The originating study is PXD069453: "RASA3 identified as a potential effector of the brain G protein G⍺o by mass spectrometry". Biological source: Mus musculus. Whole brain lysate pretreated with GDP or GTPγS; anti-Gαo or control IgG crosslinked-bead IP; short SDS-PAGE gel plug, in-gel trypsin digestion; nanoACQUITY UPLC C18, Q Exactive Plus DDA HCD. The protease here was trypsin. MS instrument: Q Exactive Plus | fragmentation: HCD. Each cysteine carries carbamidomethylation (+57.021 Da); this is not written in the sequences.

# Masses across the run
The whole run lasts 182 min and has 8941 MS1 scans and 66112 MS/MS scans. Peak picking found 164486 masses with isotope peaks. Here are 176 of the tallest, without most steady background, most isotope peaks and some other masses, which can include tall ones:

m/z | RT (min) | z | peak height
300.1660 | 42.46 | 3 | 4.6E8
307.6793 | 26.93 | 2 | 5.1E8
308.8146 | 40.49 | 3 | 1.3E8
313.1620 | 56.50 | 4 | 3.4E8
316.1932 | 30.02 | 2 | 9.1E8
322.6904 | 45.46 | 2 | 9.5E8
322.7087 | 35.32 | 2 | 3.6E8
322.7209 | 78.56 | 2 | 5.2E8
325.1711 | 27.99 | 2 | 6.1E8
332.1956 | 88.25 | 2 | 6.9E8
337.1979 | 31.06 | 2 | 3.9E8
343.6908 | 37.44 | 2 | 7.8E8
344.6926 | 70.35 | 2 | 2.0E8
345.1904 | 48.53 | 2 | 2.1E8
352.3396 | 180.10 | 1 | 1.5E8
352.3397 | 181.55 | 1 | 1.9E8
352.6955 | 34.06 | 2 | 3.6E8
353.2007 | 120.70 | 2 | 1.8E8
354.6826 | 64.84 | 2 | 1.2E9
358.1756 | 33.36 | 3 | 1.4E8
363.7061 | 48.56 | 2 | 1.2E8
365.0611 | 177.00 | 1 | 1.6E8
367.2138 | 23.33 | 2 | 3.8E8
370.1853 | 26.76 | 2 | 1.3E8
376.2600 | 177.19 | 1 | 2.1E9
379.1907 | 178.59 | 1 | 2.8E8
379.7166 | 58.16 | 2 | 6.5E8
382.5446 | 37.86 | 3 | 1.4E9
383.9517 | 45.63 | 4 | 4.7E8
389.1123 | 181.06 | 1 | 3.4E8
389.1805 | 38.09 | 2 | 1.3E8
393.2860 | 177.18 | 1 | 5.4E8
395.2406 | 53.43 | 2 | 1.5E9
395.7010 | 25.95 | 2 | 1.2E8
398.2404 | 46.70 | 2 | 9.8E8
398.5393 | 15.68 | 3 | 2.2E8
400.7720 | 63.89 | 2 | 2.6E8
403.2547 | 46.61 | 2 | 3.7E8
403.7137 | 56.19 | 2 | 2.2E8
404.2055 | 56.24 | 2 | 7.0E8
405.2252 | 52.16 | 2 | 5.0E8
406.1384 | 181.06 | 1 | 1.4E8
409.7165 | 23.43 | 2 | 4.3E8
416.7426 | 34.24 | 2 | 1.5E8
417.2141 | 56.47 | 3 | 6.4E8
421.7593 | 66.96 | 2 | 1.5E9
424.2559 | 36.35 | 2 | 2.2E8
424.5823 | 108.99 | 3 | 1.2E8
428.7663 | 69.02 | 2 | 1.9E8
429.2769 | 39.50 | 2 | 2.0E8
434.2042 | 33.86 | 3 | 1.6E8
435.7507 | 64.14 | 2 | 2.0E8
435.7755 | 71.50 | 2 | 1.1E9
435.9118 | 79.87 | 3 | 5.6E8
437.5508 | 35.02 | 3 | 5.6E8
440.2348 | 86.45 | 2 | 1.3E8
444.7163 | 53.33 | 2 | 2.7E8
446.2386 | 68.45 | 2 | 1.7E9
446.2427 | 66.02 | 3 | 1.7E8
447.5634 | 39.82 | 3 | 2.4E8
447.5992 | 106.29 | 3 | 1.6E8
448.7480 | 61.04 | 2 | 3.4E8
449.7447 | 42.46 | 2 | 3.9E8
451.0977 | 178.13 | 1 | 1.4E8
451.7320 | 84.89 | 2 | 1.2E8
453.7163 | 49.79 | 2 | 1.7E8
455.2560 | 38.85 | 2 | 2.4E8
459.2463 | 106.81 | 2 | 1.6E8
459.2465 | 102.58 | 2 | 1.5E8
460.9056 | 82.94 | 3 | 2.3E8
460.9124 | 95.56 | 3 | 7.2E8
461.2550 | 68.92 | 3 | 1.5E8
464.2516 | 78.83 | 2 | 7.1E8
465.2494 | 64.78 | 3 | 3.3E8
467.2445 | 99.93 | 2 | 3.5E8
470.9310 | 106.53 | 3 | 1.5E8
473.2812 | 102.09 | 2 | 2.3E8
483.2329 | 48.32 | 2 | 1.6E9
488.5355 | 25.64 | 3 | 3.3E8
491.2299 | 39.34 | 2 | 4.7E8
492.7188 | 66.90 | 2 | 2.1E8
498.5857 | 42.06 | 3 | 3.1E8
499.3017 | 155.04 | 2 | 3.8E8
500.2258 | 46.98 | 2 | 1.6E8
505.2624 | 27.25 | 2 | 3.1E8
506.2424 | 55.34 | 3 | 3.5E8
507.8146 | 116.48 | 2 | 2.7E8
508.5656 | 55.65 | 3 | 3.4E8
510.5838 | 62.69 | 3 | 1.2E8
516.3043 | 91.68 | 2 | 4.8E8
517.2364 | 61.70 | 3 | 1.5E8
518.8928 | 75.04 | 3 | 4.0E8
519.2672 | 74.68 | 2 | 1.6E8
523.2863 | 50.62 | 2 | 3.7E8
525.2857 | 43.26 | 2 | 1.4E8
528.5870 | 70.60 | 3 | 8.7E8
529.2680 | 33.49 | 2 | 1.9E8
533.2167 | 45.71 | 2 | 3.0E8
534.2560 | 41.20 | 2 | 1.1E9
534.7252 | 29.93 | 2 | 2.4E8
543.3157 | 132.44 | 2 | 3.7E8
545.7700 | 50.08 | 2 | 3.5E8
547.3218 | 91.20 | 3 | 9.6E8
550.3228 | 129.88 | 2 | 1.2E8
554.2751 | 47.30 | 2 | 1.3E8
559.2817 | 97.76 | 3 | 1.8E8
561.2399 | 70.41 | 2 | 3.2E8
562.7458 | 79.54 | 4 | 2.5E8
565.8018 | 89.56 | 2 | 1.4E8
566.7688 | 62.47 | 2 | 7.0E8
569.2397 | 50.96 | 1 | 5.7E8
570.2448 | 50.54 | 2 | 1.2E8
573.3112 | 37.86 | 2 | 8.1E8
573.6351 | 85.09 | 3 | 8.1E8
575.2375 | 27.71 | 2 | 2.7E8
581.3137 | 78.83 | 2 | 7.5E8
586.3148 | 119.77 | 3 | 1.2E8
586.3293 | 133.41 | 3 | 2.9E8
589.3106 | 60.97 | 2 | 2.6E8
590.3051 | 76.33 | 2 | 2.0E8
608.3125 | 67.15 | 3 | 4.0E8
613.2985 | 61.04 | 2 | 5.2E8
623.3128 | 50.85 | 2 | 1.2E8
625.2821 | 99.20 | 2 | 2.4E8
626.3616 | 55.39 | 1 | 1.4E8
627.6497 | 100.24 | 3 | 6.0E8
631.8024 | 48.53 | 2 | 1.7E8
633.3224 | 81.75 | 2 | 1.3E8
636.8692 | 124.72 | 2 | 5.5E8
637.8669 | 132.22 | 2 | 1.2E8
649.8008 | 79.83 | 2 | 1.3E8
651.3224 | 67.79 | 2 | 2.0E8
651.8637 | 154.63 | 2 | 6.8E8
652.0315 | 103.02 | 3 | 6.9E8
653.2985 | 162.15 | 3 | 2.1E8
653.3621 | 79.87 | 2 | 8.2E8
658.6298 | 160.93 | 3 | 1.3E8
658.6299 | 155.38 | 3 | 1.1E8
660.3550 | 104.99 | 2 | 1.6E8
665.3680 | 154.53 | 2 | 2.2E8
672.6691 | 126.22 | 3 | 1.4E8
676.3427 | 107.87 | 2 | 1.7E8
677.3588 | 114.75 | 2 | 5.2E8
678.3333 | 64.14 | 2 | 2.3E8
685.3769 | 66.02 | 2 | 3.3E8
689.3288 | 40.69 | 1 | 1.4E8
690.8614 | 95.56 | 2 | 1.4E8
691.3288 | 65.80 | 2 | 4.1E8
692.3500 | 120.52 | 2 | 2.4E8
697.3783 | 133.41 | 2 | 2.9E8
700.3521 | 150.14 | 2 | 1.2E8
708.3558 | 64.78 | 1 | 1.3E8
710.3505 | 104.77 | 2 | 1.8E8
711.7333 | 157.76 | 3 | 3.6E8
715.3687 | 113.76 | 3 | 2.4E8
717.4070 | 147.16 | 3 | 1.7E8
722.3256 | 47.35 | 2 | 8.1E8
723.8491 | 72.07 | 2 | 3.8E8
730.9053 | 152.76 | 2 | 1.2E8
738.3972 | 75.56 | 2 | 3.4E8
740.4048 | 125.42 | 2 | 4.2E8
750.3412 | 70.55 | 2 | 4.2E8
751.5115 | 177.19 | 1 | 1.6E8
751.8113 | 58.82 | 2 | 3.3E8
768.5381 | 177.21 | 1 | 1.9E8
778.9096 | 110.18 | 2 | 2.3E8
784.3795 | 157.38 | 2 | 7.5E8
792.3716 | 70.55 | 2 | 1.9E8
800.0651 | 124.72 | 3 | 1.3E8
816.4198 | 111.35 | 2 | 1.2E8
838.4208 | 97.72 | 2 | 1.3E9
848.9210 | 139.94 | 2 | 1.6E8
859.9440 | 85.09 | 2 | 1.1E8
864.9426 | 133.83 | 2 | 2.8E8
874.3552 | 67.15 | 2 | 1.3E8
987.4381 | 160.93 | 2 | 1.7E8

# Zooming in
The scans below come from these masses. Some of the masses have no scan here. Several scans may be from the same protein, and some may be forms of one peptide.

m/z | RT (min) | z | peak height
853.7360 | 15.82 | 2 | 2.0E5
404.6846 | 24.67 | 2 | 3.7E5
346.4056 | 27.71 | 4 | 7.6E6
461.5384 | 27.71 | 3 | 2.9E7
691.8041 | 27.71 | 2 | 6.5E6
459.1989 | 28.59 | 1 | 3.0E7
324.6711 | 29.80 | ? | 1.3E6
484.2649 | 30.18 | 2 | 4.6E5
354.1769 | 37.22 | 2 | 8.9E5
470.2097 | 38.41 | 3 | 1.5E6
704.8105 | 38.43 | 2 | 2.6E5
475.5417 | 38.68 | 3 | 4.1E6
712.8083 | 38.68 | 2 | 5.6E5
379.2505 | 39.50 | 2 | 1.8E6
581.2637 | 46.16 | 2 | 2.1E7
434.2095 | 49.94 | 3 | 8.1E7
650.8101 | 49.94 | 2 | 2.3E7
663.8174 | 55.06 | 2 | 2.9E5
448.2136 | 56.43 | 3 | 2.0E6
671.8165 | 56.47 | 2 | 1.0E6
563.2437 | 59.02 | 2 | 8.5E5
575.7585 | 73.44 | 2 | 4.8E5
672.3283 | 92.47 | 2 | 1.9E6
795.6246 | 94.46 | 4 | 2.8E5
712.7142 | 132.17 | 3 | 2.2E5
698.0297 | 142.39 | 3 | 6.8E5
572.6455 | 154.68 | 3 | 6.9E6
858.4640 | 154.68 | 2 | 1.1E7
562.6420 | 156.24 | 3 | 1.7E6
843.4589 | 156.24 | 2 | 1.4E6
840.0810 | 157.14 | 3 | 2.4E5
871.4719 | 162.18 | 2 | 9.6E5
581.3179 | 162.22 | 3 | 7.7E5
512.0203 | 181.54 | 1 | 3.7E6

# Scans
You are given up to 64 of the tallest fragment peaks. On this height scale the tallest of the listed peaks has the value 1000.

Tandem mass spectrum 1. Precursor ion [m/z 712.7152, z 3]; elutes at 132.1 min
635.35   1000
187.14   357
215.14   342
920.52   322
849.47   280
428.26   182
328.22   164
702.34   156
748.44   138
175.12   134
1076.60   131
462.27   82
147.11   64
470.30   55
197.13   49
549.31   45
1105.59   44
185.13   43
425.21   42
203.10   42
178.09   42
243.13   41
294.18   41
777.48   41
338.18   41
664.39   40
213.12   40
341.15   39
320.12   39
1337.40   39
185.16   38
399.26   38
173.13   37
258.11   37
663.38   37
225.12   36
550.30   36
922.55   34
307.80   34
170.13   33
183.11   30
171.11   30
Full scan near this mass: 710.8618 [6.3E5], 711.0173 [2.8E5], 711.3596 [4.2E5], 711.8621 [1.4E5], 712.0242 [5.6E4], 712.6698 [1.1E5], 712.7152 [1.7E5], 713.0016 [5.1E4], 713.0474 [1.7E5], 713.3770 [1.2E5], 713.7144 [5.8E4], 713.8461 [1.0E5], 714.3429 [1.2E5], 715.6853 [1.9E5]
Matches:
- TLLAAGTTDSEGVATLPLSYR - probable
Interpreted peaks: y1 (175.12), y2 (338.18), y3 (425.21), y5 (635.35), y6 (748.44), y7 (849.47), y8 (920.52), y10 (1076.60), b2 (215.14), b3 (328.22), b4 (399.26), b5 (470.30), b2-H2O (197.13), a2 (187.14), VA internal (171.11), LA internal (185.13), TT internal (203.10)

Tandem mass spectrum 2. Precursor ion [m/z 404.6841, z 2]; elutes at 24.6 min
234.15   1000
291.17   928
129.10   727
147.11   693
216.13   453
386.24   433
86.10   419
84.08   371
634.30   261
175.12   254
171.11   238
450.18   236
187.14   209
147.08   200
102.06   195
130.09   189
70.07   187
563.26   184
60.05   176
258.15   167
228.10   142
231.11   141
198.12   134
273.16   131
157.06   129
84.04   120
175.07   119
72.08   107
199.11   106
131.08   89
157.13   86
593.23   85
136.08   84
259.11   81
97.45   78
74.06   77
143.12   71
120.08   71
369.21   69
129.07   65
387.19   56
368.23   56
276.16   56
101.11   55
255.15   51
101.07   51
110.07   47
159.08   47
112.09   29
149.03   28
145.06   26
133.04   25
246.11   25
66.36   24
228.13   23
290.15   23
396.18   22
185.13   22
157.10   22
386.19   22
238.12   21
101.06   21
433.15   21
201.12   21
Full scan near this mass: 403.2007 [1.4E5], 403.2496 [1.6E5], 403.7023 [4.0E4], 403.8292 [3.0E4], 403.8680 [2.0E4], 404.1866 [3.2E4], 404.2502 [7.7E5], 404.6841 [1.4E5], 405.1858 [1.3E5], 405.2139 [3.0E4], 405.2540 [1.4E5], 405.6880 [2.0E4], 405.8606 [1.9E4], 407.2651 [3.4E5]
Matches:
- SSALCDR - secure
Interpreted peaks: y1 (175.12), y2 (290.15), y3 (450.18), y4 (563.26), y5 (634.30), b2 (175.07), b3 (246.11), y3-NH3 (433.15), b2-H2O (157.06), b3-H2O (228.10), a1 (60.05), a2 (147.08), imm(L/I) (86.10), imm(R-NH3) (112.09), imm(C(cam)) (133.04)

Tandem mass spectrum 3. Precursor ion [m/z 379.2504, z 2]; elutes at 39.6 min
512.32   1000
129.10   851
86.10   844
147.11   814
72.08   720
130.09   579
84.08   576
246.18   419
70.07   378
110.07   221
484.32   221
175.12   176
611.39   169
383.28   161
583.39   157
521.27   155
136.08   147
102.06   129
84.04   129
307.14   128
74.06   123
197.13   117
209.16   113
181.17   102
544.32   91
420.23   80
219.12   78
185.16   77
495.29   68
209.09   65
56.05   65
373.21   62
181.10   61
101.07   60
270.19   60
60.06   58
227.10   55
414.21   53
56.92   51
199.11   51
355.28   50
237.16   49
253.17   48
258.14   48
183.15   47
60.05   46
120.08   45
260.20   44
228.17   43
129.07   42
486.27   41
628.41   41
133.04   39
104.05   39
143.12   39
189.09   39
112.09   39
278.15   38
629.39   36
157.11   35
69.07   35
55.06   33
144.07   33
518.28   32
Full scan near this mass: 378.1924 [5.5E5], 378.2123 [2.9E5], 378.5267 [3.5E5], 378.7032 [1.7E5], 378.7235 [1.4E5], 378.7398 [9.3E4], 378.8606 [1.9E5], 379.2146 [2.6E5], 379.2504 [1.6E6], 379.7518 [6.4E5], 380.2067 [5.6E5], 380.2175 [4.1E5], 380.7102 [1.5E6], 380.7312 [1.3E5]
Matches: not identified

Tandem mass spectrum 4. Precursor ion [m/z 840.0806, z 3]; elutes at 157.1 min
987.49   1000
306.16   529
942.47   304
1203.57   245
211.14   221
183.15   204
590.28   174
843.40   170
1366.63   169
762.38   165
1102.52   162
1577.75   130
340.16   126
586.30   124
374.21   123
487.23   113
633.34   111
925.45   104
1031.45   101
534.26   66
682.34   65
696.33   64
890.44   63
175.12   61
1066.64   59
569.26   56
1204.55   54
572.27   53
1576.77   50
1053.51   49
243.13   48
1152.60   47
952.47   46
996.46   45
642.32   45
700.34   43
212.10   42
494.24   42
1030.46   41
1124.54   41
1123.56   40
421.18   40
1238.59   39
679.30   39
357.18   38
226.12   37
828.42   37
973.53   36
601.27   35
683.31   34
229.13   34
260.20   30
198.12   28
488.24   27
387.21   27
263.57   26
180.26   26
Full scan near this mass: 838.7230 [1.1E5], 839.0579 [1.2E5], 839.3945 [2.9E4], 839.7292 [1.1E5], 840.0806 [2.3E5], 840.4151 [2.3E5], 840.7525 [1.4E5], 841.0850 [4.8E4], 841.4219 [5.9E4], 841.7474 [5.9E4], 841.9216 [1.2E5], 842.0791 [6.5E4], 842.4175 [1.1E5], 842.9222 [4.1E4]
Matches:
- IENPNQFVPLYTDPQEVLDMR - secure
Interpreted peaks: y1 (175.12), y2 (306.16), y3 (421.18), y4 (534.26), y5 (633.34), y6 (762.38), y7 (890.44), y8 (987.49), y9 (1102.52), y10 (1203.57), y11 (1366.63), y13 (1576.77), b2 (243.13), b3 (357.18), b6 (696.33), b7 (843.40), b8 (942.47), b10 (1152.60), b6-NH3 (679.30), b8-NH3 (925.45), PL-CO internal (183.15), PQ-CO internal (198.12), PL internal (211.14), NP internal (212.10), PQ internal (226.12), PNQ internal (340.16), PLY internal (374.21), PNQF internal (487.23), PNQFV internal (586.30), PLYTD internal (590.28), PQEVLD internal (682.34)

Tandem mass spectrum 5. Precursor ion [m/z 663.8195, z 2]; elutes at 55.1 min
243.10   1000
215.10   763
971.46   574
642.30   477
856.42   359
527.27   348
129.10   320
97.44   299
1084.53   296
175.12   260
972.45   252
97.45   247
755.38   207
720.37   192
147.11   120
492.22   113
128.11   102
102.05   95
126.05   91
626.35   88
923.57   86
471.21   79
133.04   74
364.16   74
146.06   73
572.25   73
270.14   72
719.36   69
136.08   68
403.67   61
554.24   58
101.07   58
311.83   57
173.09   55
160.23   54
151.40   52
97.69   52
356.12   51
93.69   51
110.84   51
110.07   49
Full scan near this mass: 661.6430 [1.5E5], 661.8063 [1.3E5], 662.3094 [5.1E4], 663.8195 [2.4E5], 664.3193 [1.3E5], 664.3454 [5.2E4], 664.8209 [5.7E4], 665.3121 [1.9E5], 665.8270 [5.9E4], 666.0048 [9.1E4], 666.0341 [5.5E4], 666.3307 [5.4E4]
Matches:
- [Delta:H(2)C(2)]-SELDTIDSQHR - favoured
Interpreted peaks: y1 (175.12), y4 (527.27), y5 (642.30), y6 (755.38), y7 (856.42), y8 (971.46), y9 (1084.53), b2 (243.10), b4 (471.21), b5 (572.25), b5-H2O (554.24), a2 (215.10), imm(Q) (101.07), imm(E) (102.05), imm(H) (110.07)

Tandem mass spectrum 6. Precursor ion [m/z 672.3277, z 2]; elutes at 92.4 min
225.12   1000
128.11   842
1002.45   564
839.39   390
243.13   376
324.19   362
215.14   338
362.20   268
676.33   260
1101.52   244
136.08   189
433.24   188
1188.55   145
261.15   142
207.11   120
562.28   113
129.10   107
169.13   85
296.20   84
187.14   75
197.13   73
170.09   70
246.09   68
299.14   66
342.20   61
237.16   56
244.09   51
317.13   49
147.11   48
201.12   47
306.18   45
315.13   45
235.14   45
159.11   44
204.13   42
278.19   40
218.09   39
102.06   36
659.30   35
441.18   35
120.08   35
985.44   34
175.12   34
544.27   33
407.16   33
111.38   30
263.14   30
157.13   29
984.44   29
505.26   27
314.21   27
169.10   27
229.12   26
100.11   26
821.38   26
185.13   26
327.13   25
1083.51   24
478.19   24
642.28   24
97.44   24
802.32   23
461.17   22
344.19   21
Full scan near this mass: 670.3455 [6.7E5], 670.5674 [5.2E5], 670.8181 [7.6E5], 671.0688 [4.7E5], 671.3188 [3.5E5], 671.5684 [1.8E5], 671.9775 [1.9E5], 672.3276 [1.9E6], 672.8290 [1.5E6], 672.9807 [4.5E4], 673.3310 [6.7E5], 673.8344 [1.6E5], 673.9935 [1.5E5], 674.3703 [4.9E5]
Matches:
- [Acetyl]-ISVYYNEATGGK - probable
Interpreted peaks: y1 (147.11), y2 (204.13), y3 (261.15), y4 (362.20), y5 (433.24), y6 (562.28), y7 (676.33), y8 (839.39), y9 (1002.45), y10 (1101.52), y11 (1188.55), b2 (243.13), b3 (342.20), b4 (505.26), y1-H2O (129.10), y4-H2O (344.19), y6-H2O (544.27), y7-NH3 (659.30), y8-H2O (821.38), y9-H2O (984.44), b2-H2O (225.12), b3-H2O (324.19), a1 (128.11), a2 (215.14), a3 (314.21), VY-CO internal (235.14), NE internal (244.09), VY internal (263.14), YY-CO internal (299.14), NEA internal (315.13), YY internal (327.13), YNE internal (407.16), YYN internal (441.18), YNEA internal (478.19), imm(E) (102.06), imm(Y) (136.08), y9-H2O isotope (985.44)

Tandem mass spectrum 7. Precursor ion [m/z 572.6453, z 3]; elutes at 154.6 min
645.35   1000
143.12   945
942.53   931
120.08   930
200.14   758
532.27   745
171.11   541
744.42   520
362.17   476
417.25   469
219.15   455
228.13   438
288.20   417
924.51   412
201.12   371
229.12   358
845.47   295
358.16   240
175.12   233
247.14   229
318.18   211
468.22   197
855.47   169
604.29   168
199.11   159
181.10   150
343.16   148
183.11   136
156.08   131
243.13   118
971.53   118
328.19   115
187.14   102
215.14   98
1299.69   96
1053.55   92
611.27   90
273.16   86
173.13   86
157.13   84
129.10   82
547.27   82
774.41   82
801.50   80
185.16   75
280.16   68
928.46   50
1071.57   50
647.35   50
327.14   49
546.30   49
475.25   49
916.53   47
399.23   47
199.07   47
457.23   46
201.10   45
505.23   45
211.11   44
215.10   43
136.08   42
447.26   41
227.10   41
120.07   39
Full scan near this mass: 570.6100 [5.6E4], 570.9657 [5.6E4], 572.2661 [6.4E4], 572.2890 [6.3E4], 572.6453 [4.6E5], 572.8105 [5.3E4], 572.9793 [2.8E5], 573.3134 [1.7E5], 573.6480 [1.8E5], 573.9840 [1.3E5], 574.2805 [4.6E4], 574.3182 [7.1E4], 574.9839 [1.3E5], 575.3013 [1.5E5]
Matches:
- AVFVDLEPTVIDEIR - secure
Interpreted peaks: y1 (175.12), y2 (288.20), y6 (744.42), y7 (845.47), y8 (942.53), b2 (171.11), b3 (318.18), b4 (417.25), b5 (532.27), b6 (645.35), b7 (774.41), b10 (1071.57), b12 (1299.69), y3-H2O (399.23), y8-H2O (924.51), b10-H2O (1053.55), a2 (143.12), TV-CO internal (173.13), PT-H2O internal (181.10), TV-H2O internal (183.11), PT internal (199.11), TV internal (201.12), VD internal (215.10), LE-CO internal (215.14), VF-CO internal (219.15), EP internal (227.10), DL internal (229.12), LE internal (243.13), VF internal (247.14), VDL internal (328.19), DLE internal (358.16), FVD internal (362.17), FVDL internal (475.25), imm(F) (120.08)

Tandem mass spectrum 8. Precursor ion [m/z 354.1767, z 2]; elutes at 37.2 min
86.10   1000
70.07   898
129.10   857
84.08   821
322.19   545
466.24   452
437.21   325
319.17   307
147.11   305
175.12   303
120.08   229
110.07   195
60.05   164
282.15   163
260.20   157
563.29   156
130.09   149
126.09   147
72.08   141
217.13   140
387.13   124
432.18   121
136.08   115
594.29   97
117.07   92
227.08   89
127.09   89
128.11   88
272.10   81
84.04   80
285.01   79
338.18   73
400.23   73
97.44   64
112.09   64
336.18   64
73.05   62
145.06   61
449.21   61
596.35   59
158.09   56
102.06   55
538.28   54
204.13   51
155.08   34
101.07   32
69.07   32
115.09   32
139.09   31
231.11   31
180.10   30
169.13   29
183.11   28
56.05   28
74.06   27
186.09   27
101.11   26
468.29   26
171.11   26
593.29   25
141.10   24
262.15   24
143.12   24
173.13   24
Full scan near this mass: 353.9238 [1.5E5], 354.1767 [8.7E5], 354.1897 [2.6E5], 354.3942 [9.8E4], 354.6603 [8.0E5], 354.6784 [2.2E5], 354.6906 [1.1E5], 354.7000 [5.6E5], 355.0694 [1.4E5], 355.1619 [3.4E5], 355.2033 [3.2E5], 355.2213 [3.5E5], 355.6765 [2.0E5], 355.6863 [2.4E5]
Matches:
- SGPFGSR - secure
Interpreted peaks: y1 (175.12), y3 (319.17), y4 (466.24), y5 (563.29), y5++ (282.15), b2 (145.06), y1-NH3 (158.09), a1 (60.05), a2 (117.07), imm(P) (70.07), imm(R-NH3) (112.09), imm(F) (120.08)

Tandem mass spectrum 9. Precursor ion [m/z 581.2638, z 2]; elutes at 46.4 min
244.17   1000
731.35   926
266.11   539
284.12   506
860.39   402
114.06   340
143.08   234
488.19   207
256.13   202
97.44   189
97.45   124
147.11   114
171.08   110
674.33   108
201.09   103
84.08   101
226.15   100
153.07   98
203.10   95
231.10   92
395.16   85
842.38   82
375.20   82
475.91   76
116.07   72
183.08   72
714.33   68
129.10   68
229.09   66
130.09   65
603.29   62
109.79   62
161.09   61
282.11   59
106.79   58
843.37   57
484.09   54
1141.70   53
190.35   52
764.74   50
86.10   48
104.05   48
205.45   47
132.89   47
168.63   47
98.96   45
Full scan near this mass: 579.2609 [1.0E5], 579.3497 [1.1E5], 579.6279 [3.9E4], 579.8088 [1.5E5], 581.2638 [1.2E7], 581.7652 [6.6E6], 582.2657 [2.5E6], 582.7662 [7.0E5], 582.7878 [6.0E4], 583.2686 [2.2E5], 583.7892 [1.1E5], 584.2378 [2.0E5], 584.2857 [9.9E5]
Matches:
- [Acetyl]-ASTEGANNMPK - secure
Interpreted peaks: y1 (147.11), y2 (244.17), y3 (375.20), y5 (603.29), y6 (674.33), y7 (731.35), y8 (860.39), b1 (114.06), b2 (201.09), b5 (488.19), y1-H2O (129.10), y1-NH3 (130.09), y2-H2O (226.15), y7-NH3 (714.33), y8-H2O (842.38), y8-NH3 (843.37), b2-H2O (183.08), b3-H2O (284.12), TE-CO internal (203.10), NN internal (229.09), TE internal (231.10), imm(K-NH3) (84.08), imm(M) (104.05)

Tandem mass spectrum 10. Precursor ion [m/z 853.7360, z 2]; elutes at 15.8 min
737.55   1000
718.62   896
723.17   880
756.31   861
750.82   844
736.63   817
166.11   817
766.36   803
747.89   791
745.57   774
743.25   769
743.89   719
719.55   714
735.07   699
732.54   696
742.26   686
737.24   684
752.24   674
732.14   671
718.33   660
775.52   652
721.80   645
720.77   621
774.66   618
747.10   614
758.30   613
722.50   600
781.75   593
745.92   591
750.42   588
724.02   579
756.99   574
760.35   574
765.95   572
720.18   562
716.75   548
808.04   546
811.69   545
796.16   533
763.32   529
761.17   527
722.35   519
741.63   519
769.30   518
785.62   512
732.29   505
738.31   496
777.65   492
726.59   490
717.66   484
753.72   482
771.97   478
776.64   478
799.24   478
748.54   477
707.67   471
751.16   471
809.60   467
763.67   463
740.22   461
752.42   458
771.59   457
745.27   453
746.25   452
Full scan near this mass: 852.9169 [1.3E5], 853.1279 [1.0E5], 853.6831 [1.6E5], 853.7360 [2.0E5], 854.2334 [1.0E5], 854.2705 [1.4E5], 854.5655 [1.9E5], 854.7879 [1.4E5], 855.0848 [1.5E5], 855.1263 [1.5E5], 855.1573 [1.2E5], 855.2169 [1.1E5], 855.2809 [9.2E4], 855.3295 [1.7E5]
Matches: no reliable match

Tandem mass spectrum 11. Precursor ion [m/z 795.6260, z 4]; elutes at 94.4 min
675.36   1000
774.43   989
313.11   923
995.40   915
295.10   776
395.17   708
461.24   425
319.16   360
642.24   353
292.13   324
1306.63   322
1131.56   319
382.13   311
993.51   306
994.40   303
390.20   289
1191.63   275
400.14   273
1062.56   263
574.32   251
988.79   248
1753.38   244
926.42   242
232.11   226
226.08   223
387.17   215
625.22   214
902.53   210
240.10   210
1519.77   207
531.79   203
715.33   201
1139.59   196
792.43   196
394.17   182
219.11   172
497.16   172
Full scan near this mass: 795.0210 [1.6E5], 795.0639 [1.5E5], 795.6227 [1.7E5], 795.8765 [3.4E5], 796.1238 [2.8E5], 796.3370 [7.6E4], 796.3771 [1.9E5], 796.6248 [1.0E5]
Matches:
- ESNSNQCVYAAHNSVVIDECKVTLAAN[Deamidated]GK - probable
Interpreted peaks: y3 (319.16), y4 (390.20), y5 (461.24), y6 (574.32), y7 (675.36), y8 (774.43), y9 (902.53), y10 (1062.56), y10++ (531.79), y12 (1306.63), b3-H2O (313.11), b4-H2O (400.14), b6-H2O (642.24)

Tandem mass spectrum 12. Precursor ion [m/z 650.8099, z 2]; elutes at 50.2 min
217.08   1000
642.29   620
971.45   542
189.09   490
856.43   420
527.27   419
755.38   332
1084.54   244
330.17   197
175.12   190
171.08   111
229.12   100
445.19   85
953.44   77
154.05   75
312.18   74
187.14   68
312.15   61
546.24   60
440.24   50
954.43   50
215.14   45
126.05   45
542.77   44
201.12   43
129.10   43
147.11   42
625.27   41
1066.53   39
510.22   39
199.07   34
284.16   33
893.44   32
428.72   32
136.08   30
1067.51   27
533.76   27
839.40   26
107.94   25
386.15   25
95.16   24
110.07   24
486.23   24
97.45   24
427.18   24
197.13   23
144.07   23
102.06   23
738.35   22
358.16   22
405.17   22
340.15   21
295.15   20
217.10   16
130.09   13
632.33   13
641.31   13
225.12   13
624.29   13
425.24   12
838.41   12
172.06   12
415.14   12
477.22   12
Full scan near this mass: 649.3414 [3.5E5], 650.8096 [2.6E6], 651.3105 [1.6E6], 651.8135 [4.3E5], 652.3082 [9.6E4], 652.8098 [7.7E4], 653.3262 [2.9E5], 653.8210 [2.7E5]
Matches:
- SELDTIDSQHR - secure
Interpreted peaks: y1 (175.12), y2 (312.18), y3 (440.24), y4 (527.27), y5 (642.29), y6 (755.38), y7 (856.43), y7++ (428.72), y8 (971.45), y8++ (486.23), y9 (1084.54), y9++ (542.77), b2 (217.08), b3 (330.17), b4 (445.19), b5 (546.24), y2-NH3 (295.15), y5-H2O (624.29), y5-NH3 (625.27), y6-NH3 (738.35), y7-H2O (838.41), y7-NH3 (839.40), y8-H2O (953.44), y8-NH3 (954.43), y8-H2O++ (477.22), y9-H2O (1066.53), y9-NH3 (1067.51), y9-H2O++ (533.76), b2-H2O (199.07), b3-H2O (312.15), b4-H2O (427.18), b6-H2O (641.31), a2 (189.09), TI-CO internal (187.14), TI-H2O internal (197.13), LD-CO internal (201.12), TI internal (215.14), LD internal (229.12), ELD-H2O internal (340.15), ELD internal (358.16), imm(E) (102.06), imm(H) (110.07)

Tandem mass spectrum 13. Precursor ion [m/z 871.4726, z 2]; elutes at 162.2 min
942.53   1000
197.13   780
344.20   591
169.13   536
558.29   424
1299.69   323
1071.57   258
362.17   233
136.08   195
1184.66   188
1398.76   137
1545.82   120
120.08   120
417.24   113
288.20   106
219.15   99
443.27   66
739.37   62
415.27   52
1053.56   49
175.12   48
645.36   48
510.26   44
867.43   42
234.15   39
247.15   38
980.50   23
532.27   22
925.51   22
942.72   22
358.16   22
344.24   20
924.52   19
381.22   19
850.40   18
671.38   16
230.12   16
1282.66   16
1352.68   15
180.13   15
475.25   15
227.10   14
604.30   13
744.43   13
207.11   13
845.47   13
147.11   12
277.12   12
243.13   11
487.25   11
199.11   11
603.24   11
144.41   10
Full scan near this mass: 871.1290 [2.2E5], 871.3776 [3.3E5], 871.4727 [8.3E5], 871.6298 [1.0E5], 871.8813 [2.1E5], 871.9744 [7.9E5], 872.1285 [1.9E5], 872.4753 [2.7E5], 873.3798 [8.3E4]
Compared with scan 7, the neutral mass is about 26.02 Da heavier. Shared peaks include that scan's y1, y2, y6, y7 and y8. Shifted by that mass: scan 7's b2 to 197.13, b3 to 344.20, b4 to 443.27, b5 to 558.29, b6 to 671.38.
Matches:
- [Delta:H(2)C(2)]-AVFVDLEPTVIDEIR - probable
Interpreted peaks: y1 (175.12), y2 (288.20), y3 (417.24), y4 (532.27), y5 (645.36), y6 (744.43), y7 (845.47), y8 (942.53), y9 (1071.57), y10 (1184.66), y11 (1299.69), y12 (1398.76), y13 (1545.82), b2 (197.13), b3 (344.20), b4 (443.27), b5 (558.29), b6 (671.38), y8-H2O (924.52), y9-H2O (1053.56), y11-NH3 (1282.66), a2 (169.13), a4 (415.27), PT internal (199.11), VF-CO internal (219.15), EP internal (227.10), LE internal (243.13), VF internal (247.15), DLE internal (358.16), FVD internal (362.17), FVDL internal (475.25), imm(F) (120.08), y8-H2O isotope (925.51)

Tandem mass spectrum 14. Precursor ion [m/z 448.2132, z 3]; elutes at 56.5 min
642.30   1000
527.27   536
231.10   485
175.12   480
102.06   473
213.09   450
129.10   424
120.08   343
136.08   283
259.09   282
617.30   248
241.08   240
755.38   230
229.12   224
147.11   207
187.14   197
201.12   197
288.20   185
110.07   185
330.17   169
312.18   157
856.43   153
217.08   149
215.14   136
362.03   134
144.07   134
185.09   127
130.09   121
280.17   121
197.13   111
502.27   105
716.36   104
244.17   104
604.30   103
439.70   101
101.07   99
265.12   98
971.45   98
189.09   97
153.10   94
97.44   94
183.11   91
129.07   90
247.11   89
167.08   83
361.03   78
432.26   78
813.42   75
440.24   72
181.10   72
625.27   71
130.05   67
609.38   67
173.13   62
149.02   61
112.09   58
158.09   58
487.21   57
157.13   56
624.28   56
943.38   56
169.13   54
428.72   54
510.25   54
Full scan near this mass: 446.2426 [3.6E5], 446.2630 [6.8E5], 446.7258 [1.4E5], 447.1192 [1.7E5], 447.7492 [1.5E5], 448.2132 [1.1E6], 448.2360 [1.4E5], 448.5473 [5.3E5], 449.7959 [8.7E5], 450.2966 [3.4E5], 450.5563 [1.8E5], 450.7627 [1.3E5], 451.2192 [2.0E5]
Against scan 12, the neutral mass is about 42.01 Da heavier. The peaks in common include scan 12's y2, y3, y4, y5, y6, y7, y7++ and y8. Shifted by that mass: that scan's b2 to 259.09, b4 to 487.21.
Matches:
- [Acetyl]-SELDTIDSQHR - probable
Interpreted peaks: y1 (175.12), y2 (312.18), y3 (440.24), y4 (527.27), y5 (642.30), y6 (755.38), y7 (856.43), y7++ (428.72), y8 (971.45), b1 (130.05), b2 (259.09), b4 (487.21), y1-NH3 (158.09), y4-NH3 (510.25), y5-H2O (624.28), y5-NH3 (625.27), b2-H2O (241.08), a1 (102.06), a2 (231.10), TI-CO internal (187.14), DT-CO internal (189.09), TI-H2O internal (197.13), LD-CO internal (201.12), TI internal (215.14), DT internal (217.08), LD internal (229.12), LDT internal (330.17), imm(Q) (101.07), imm(H) (110.07), imm(R-NH3) (112.09)

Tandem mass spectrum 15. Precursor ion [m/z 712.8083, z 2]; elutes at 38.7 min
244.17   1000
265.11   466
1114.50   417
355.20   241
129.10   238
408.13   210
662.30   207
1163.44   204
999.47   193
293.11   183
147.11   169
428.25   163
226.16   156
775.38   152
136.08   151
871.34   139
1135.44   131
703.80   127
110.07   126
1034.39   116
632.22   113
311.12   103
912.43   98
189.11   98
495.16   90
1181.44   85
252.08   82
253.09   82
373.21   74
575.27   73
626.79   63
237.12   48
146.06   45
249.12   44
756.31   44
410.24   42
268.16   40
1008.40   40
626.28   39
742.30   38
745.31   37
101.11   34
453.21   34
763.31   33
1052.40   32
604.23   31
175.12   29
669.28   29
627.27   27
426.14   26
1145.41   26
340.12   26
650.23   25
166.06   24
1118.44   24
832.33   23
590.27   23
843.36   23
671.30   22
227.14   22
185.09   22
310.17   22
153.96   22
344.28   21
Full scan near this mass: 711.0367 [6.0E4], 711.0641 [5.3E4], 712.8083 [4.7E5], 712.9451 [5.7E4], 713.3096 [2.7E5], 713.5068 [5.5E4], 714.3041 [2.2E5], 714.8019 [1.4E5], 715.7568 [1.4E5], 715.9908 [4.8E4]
Matches:
- [Acetyl]-MHDSHLSSDEPK - probable
Interpreted peaks: y1 (147.11), y2 (244.17), y3 (373.21), y5 (575.27), y6 (662.30), y7 (775.38), y8 (912.43), y9 (999.47), y10 (1114.50), y11++ (626.28), b2 (311.12), b3 (426.14), b5 (650.23), b6 (763.31), b9 (1052.40), b10 (1181.44), y1-H2O (129.10), y2-H2O (226.16), y2-NH3 (227.14), y3-H2O (355.20), b2-H2O (293.11), b3-H2O (408.13), b4-H2O (495.16), b5-H2O (632.22), b6-H2O (745.31), b7-H2O (832.33), b9-H2O (1034.39), b10-H2O (1163.44), a1 (146.06), precursor-H2O++ (703.80), HD internal (253.09), HDS internal (340.12), DSHL internal (453.21), imm(K) (101.11), imm(H) (110.07)

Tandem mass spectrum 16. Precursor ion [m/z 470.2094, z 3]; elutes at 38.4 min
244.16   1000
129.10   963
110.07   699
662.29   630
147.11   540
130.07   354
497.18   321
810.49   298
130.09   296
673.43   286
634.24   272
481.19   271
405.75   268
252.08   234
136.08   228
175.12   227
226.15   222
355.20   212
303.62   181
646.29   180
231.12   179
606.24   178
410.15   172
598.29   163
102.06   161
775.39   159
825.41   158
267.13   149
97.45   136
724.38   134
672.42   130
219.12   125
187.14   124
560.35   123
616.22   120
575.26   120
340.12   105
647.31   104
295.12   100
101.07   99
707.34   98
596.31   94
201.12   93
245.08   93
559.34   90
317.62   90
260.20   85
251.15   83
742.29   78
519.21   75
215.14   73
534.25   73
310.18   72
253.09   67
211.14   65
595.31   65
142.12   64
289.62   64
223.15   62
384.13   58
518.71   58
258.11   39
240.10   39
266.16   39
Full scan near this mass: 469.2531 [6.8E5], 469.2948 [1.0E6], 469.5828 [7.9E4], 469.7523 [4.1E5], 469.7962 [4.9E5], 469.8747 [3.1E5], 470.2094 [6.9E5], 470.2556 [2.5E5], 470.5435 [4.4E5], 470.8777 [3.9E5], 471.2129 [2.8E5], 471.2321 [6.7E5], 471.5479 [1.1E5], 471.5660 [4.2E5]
Compared with scan 15, this peptide measures about 16.00 Da lighter. The peaks in common include scan 15's y1, y2, y5, y6 and y7. Shifted by that mass: that scan's b2 to 295.12, b3 to 410.15, b5 to 634.24.
Matches:
- [Delta:H(2)C(2)]-MHDSHLSSDEPK - probable
Interpreted peaks: y1 (147.11), y2 (244.16), y5 (575.26), y6 (662.29), y7 (775.39), b2 (295.12), b3 (410.15), b4 (497.18), b5 (634.24), b5++ (317.62), b9++ (518.71), y1-H2O (129.10), y1-NH3 (130.09), y2-H2O (226.15), y3-H2O (355.20), b5-H2O (616.22), a1 (130.07), a2 (267.13), a5 (606.24), LS internal (201.12), HL-CO internal (223.15), DE internal (245.08), HL internal (251.15), HD internal (253.09), HDS internal (340.12), imm(E) (102.06), imm(H) (110.07), b9++ isotope (519.21)

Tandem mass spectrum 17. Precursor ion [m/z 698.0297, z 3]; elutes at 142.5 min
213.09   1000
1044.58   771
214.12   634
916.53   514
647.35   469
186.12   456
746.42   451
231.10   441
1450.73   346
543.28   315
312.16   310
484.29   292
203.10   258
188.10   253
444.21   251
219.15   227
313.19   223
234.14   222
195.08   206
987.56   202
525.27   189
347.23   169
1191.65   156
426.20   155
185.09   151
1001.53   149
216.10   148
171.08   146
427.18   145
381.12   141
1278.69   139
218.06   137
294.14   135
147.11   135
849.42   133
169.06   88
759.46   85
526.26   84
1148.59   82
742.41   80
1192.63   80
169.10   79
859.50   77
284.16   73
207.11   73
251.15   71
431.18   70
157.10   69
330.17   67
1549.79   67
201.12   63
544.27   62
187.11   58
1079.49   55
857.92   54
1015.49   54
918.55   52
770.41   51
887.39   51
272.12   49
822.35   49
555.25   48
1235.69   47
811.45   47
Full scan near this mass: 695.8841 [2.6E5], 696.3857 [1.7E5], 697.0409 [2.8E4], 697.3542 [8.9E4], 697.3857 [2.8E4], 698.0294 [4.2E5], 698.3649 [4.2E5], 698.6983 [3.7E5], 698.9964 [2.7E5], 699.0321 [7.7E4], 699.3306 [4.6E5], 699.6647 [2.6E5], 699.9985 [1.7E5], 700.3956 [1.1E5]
Matches:
- [Acetyl]-TSVNVVGDSFGAGIVYHLSK - favoured
Interpreted peaks: y1 (147.11), y2 (234.14), y3 (347.23), y4 (484.29), y5 (647.35), y6 (746.42), y7 (859.50), y8 (916.53), y9 (987.56), y10 (1044.58), y11 (1191.65), y12 (1278.69), y14 (1450.73), y15 (1549.79), b2 (231.10), b3 (330.17), b4 (444.21), b5 (543.28), b2-H2O (213.09), b3-H2O (312.16), b4-H2O (426.20), b4-NH3 (427.18), b5-H2O (525.27), b5-NH3 (526.26), a2 (203.10), VG internal (157.10), SV-H2O internal (169.10), VN-CO internal (186.12), SV internal (187.11), LS internal (201.12), VN internal (214.12), HL internal (251.15), VNV internal (313.19)

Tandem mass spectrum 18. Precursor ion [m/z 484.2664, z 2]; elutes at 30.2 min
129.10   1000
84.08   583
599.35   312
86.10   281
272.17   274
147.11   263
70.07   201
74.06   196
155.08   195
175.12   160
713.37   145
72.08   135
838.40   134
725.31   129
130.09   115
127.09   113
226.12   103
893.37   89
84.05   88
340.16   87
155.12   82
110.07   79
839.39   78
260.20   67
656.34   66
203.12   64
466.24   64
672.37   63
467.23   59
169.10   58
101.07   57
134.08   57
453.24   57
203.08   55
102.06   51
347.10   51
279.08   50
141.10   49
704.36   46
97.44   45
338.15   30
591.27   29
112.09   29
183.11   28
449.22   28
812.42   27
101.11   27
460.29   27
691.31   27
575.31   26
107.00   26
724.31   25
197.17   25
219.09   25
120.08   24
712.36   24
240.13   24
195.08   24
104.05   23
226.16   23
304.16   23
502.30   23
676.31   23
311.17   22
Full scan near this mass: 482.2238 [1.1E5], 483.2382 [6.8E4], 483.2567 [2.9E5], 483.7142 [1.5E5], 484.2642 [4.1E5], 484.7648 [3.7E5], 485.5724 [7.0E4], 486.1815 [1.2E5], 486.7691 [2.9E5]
Matches:
- [Gln->pyro-Glu]-QEKPNQIK - probable
Interpreted peaks: y1 (147.11), y2 (260.20), y4 (502.30), y5 (599.35), b4 (466.24), y1-H2O (129.10), y1-NH3 (130.09), b6-NH3 (691.31), a1 (84.05), PNQ internal (340.16), PNQI internal (453.24), imm(P) (70.07), imm(K-NH3) (84.08), imm(L/I) (86.10), imm(Q) (101.07), imm(K) (101.11), imm(E) (102.06)

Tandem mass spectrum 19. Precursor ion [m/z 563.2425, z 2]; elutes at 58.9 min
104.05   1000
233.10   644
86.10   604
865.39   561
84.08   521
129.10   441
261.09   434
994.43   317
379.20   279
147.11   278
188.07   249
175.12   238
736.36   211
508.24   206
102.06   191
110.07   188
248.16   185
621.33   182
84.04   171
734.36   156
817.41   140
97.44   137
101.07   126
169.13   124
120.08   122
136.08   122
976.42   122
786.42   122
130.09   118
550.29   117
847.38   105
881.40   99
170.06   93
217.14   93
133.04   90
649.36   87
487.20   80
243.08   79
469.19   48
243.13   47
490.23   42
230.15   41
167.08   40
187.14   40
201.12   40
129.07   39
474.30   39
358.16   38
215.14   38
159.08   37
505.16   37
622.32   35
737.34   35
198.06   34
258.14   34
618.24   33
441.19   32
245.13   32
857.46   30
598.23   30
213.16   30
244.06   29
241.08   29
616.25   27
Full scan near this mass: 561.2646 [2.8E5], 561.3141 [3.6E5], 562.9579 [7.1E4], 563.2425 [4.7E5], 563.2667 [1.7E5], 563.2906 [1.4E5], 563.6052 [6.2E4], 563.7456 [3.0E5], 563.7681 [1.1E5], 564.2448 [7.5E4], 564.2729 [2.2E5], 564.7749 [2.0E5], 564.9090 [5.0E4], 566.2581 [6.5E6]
Matches:
- MQ[Deamidated]EDIEMTK - secure
Interpreted peaks: y1 (147.11), y2 (248.16), y3 (379.20), y4 (508.24), y5 (621.33), y6 (736.36), y7 (865.39), y8 (994.43), b2 (261.09), b4 (505.16), b5 (618.24), y1-H2O (129.10), y1-NH3 (130.09), y2-H2O (230.15), y4-H2O (490.23), y7-H2O (847.38), y8-H2O (976.42), b2-H2O (243.08), b2-NH3 (244.06), a2 (233.10), IE-CO internal (215.14), IE internal (243.13), EDI internal (358.16), Q[Deamidated]EDI internal (487.20), imm(E-H2O) (84.04), imm(K-NH3) (84.08), imm(L/I) (86.10), imm(E) (102.06), imm(M) (104.05)

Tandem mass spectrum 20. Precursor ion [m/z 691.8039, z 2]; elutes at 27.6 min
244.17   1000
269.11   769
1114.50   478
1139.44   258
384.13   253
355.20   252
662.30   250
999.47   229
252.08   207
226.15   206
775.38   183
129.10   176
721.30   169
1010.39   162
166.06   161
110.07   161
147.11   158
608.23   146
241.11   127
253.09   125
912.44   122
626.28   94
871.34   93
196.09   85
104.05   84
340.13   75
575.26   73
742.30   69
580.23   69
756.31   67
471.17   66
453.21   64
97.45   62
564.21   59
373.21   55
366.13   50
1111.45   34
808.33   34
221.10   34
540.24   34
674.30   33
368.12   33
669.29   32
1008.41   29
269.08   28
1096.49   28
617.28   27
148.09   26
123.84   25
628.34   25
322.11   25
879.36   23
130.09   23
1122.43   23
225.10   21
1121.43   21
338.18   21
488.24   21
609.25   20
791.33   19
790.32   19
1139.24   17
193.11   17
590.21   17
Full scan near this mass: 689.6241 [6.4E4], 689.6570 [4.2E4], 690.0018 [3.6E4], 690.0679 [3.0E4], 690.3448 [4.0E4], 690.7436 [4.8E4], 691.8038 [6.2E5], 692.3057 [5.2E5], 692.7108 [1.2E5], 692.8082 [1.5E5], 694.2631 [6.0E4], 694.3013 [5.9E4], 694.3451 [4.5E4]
Relative to scan 16, this peptide measures about 26.01 Da lighter. The peaks in common include that scan's y1, y2, y5, y6 and y7. Moved by the same mass: that scan's b2 to 269.11, b3 to 384.13, b4 to 471.17, b5 to 608.23.
Matches:
- MHDSHLSSDEPK - secure
Interpreted peaks: y1 (147.11), y2 (244.17), y3 (373.21), y4 (488.24), y5 (575.26), y6 (662.30), y7 (775.38), y8 (912.44), y9 (999.47), y10 (1114.50), y11++ (626.28), b2 (269.11), b3 (384.13), b4 (471.17), b5 (608.23), b6 (721.30), b7 (808.33), b9 (1010.39), b10 (1139.44), y1-H2O (129.10), y1-NH3 (130.09), y2-H2O (226.15), y3-H2O (355.20), y10-H2O (1096.49), y11-H2O++ (617.28), b3-H2O (366.13), b5-H2O (590.21), b7-H2O (790.32), b10-H2O (1121.43), a2 (241.11), a5 (580.23), a10 (1111.45), SH internal (225.10), HD internal (253.09), HDS-H2O internal (322.11), SHL internal (338.18), HDS internal (340.13), DSHL internal (453.21), imm(M) (104.05), imm(H) (110.07), b10-H2O isotope (1122.43)

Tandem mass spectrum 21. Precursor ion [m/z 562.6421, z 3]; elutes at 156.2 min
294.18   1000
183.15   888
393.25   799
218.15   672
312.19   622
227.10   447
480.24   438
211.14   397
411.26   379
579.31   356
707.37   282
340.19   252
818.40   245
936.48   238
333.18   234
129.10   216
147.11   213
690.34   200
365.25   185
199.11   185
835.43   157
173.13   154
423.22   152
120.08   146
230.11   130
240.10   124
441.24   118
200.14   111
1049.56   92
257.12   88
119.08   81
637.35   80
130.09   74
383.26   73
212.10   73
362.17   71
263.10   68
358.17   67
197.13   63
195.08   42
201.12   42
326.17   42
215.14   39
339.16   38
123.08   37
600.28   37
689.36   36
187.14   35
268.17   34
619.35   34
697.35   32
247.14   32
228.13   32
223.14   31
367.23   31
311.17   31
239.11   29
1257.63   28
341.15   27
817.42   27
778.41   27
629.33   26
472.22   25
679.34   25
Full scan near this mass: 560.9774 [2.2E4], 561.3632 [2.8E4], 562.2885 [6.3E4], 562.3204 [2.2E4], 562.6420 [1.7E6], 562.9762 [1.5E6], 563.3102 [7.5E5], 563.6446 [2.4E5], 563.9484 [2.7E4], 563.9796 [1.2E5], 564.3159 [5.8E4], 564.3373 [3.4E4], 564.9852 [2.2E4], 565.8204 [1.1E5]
Matches:
- [Delta:H(2)C(2)]-ALTVPELTQQVFDAK - probable
Interpreted peaks: y1 (147.11), y2 (218.15), y3 (333.18), y4 (480.24), y5 (579.31), y6 (707.37), y7 (835.43), y8 (936.48), y9 (1049.56), b2 (211.14), b3 (312.19), b4 (411.26), b6 (637.35), y1-H2O (129.10), y1-NH3 (130.09), y2-H2O (200.14), y2-NH3 (201.12), y6-H2O (689.36), y6-NH3 (690.34), y7-H2O (817.42), y7-NH3 (818.40), y11-H2O++ (629.33), b3-H2O (294.18), b4-H2O (393.25), b6-H2O (619.35), a2 (183.15), a4 (383.26), LT-CO internal (187.14), VP internal (197.13), PE-CO internal (199.11), TQ-H2O internal (212.10), LT internal (215.14), PE internal (227.10), QV internal (228.13), TQ internal (230.11), VF internal (247.14), QQ internal (257.12), FD internal (263.10), VPE internal (326.17), PEL internal (340.19), TQQ internal (358.17), VFD internal (362.17), PELT internal (441.24), PELTQQ internal (697.35), imm(F) (120.08)

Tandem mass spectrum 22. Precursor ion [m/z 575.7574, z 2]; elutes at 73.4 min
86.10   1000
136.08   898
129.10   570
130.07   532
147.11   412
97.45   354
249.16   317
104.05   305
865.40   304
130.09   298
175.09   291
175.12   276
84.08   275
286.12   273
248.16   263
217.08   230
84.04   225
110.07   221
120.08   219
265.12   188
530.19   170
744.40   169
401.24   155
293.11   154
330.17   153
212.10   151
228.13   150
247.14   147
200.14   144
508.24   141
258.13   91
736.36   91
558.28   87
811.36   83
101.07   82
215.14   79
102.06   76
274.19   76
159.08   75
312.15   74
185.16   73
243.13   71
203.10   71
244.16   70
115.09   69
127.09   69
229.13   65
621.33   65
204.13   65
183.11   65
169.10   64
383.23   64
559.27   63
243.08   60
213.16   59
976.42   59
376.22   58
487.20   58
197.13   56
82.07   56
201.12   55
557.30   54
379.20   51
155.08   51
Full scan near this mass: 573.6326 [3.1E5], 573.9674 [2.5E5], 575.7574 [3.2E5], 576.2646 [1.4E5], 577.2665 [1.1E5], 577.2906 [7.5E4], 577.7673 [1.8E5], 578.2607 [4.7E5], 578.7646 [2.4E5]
Relative to scan 19, this peptide measures about 25.03 Da heavier. Recurring here: scan 19's y1, y2, y3, y4, y5, y6 and y7. Shifted by that mass: scan 19's b2 to 286.12, b4 to 530.19.
Matches:
- [Delta:H(2)C(2)]-MQEDIEMTK - probable
Interpreted peaks: y1 (147.11), y2 (248.16), y3 (379.20), y4 (508.24), y5 (621.33), y6 (736.36), y7 (865.40), b2 (286.12), b4 (530.19), y1-H2O (129.10), y1-NH3 (130.09), y8-NH3 (976.42), a1 (130.07), a2 (258.13), EDIE internal (487.20), imm(E-H2O) (84.04), imm(K-NH3) (84.08), imm(L/I) (86.10), imm(Q) (101.07), imm(E) (102.06), imm(M) (104.05)

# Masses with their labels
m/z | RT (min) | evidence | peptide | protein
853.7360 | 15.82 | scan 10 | unlabelled | -
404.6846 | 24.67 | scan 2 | SSALCDR | Ppp2r2d
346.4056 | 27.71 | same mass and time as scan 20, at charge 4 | MHDSHLSSDEPK | Slc1a2
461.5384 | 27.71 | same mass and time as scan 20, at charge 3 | MHDSHLSSDEPK | Slc1a2
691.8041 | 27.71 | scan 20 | MHDSHLSSDEPK | Slc1a2
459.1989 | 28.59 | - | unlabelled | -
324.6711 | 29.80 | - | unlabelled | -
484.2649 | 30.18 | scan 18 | [Gln->pyro-Glu]-QEKPNQIK | Acsl3
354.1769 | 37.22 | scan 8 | SGPFGSR | Rap1gap
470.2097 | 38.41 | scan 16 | [Delta:H(2)C(2)]-MHDSHLSSDEPK | Slc1a2
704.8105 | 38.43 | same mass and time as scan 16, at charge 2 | [Delta:H(2)C(2)]-MHDSHLSSDEPK | Slc1a2
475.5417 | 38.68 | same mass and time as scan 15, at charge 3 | [Acetyl]-MHDSHLSSDEPK | Slc1a2
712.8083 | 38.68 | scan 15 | [Acetyl]-MHDSHLSSDEPK | Slc1a2
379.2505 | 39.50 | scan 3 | unlabelled | -
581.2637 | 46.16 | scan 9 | [Acetyl]-ASTEGANNMPK | Slc1a2
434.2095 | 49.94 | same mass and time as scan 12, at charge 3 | SELDTIDSQHR | Slc1a2
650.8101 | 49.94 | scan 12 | SELDTIDSQHR | Slc1a2
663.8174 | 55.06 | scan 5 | [Delta:H(2)C(2)]-SELDTIDSQHR (uncertain) | Slc1a2, if the peptide is right
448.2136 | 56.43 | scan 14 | [Acetyl]-SELDTIDSQHR | Slc1a2
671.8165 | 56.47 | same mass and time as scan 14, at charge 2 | [Acetyl]-SELDTIDSQHR | Slc1a2
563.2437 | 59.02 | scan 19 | MQ[Deamidated]EDIEMTK | Slc1a2
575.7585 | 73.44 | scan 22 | [Delta:H(2)C(2)]-MQEDIEMTK | Slc1a2
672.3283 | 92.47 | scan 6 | [Acetyl]-ISVYYNEATGGK | Tubb5
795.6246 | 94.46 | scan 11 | ESNSNQCVYAAHNSVVIDECKVTLAAN[Deamidated]GK | Slc1a2
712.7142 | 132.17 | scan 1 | TLLAAGTTDSEGVATLPLSYR | Fam171a2
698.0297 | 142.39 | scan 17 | [Acetyl]-TSVNVVGDSFGAGIVYHLSK (uncertain) | Slc1a2, if the peptide is right
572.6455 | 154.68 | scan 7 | AVFVDLEPTVIDEIR | Tuba4a
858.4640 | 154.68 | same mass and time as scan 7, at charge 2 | AVFVDLEPTVIDEIR | Tuba4a
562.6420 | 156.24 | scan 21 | [Delta:H(2)C(2)]-ALTVPELTQQVFDAK | Tubb5
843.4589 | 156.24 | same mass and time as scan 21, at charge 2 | [Delta:H(2)C(2)]-ALTVPELTQQVFDAK | Tubb5
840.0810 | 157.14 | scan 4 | IENPNQFVPLYTDPQEVLDMR | Add2
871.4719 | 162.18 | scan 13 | [Delta:H(2)C(2)]-AVFVDLEPTVIDEIR | Tuba4a
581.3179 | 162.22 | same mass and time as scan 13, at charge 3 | [Delta:H(2)C(2)]-AVFVDLEPTVIDEIR | Tuba4a
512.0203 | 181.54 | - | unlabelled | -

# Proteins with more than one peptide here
- Scans 6 and 21: 2 peptides of Tubulin beta-5 chain (Tubb5, P99024). These scans cover residues 47-58 and 283-297 of its 444 residues.
- Scans 9, 11, 12, 14, 15, 16, 19, 20 and 22: 5 peptides of Excitatory amino acid transporter 2 (Slc1a2, P43006). These scans cover residues 2-12, 18-29, 498-517 and 529-557 of its 572 residues. Scans 5 and 17 may belong here too.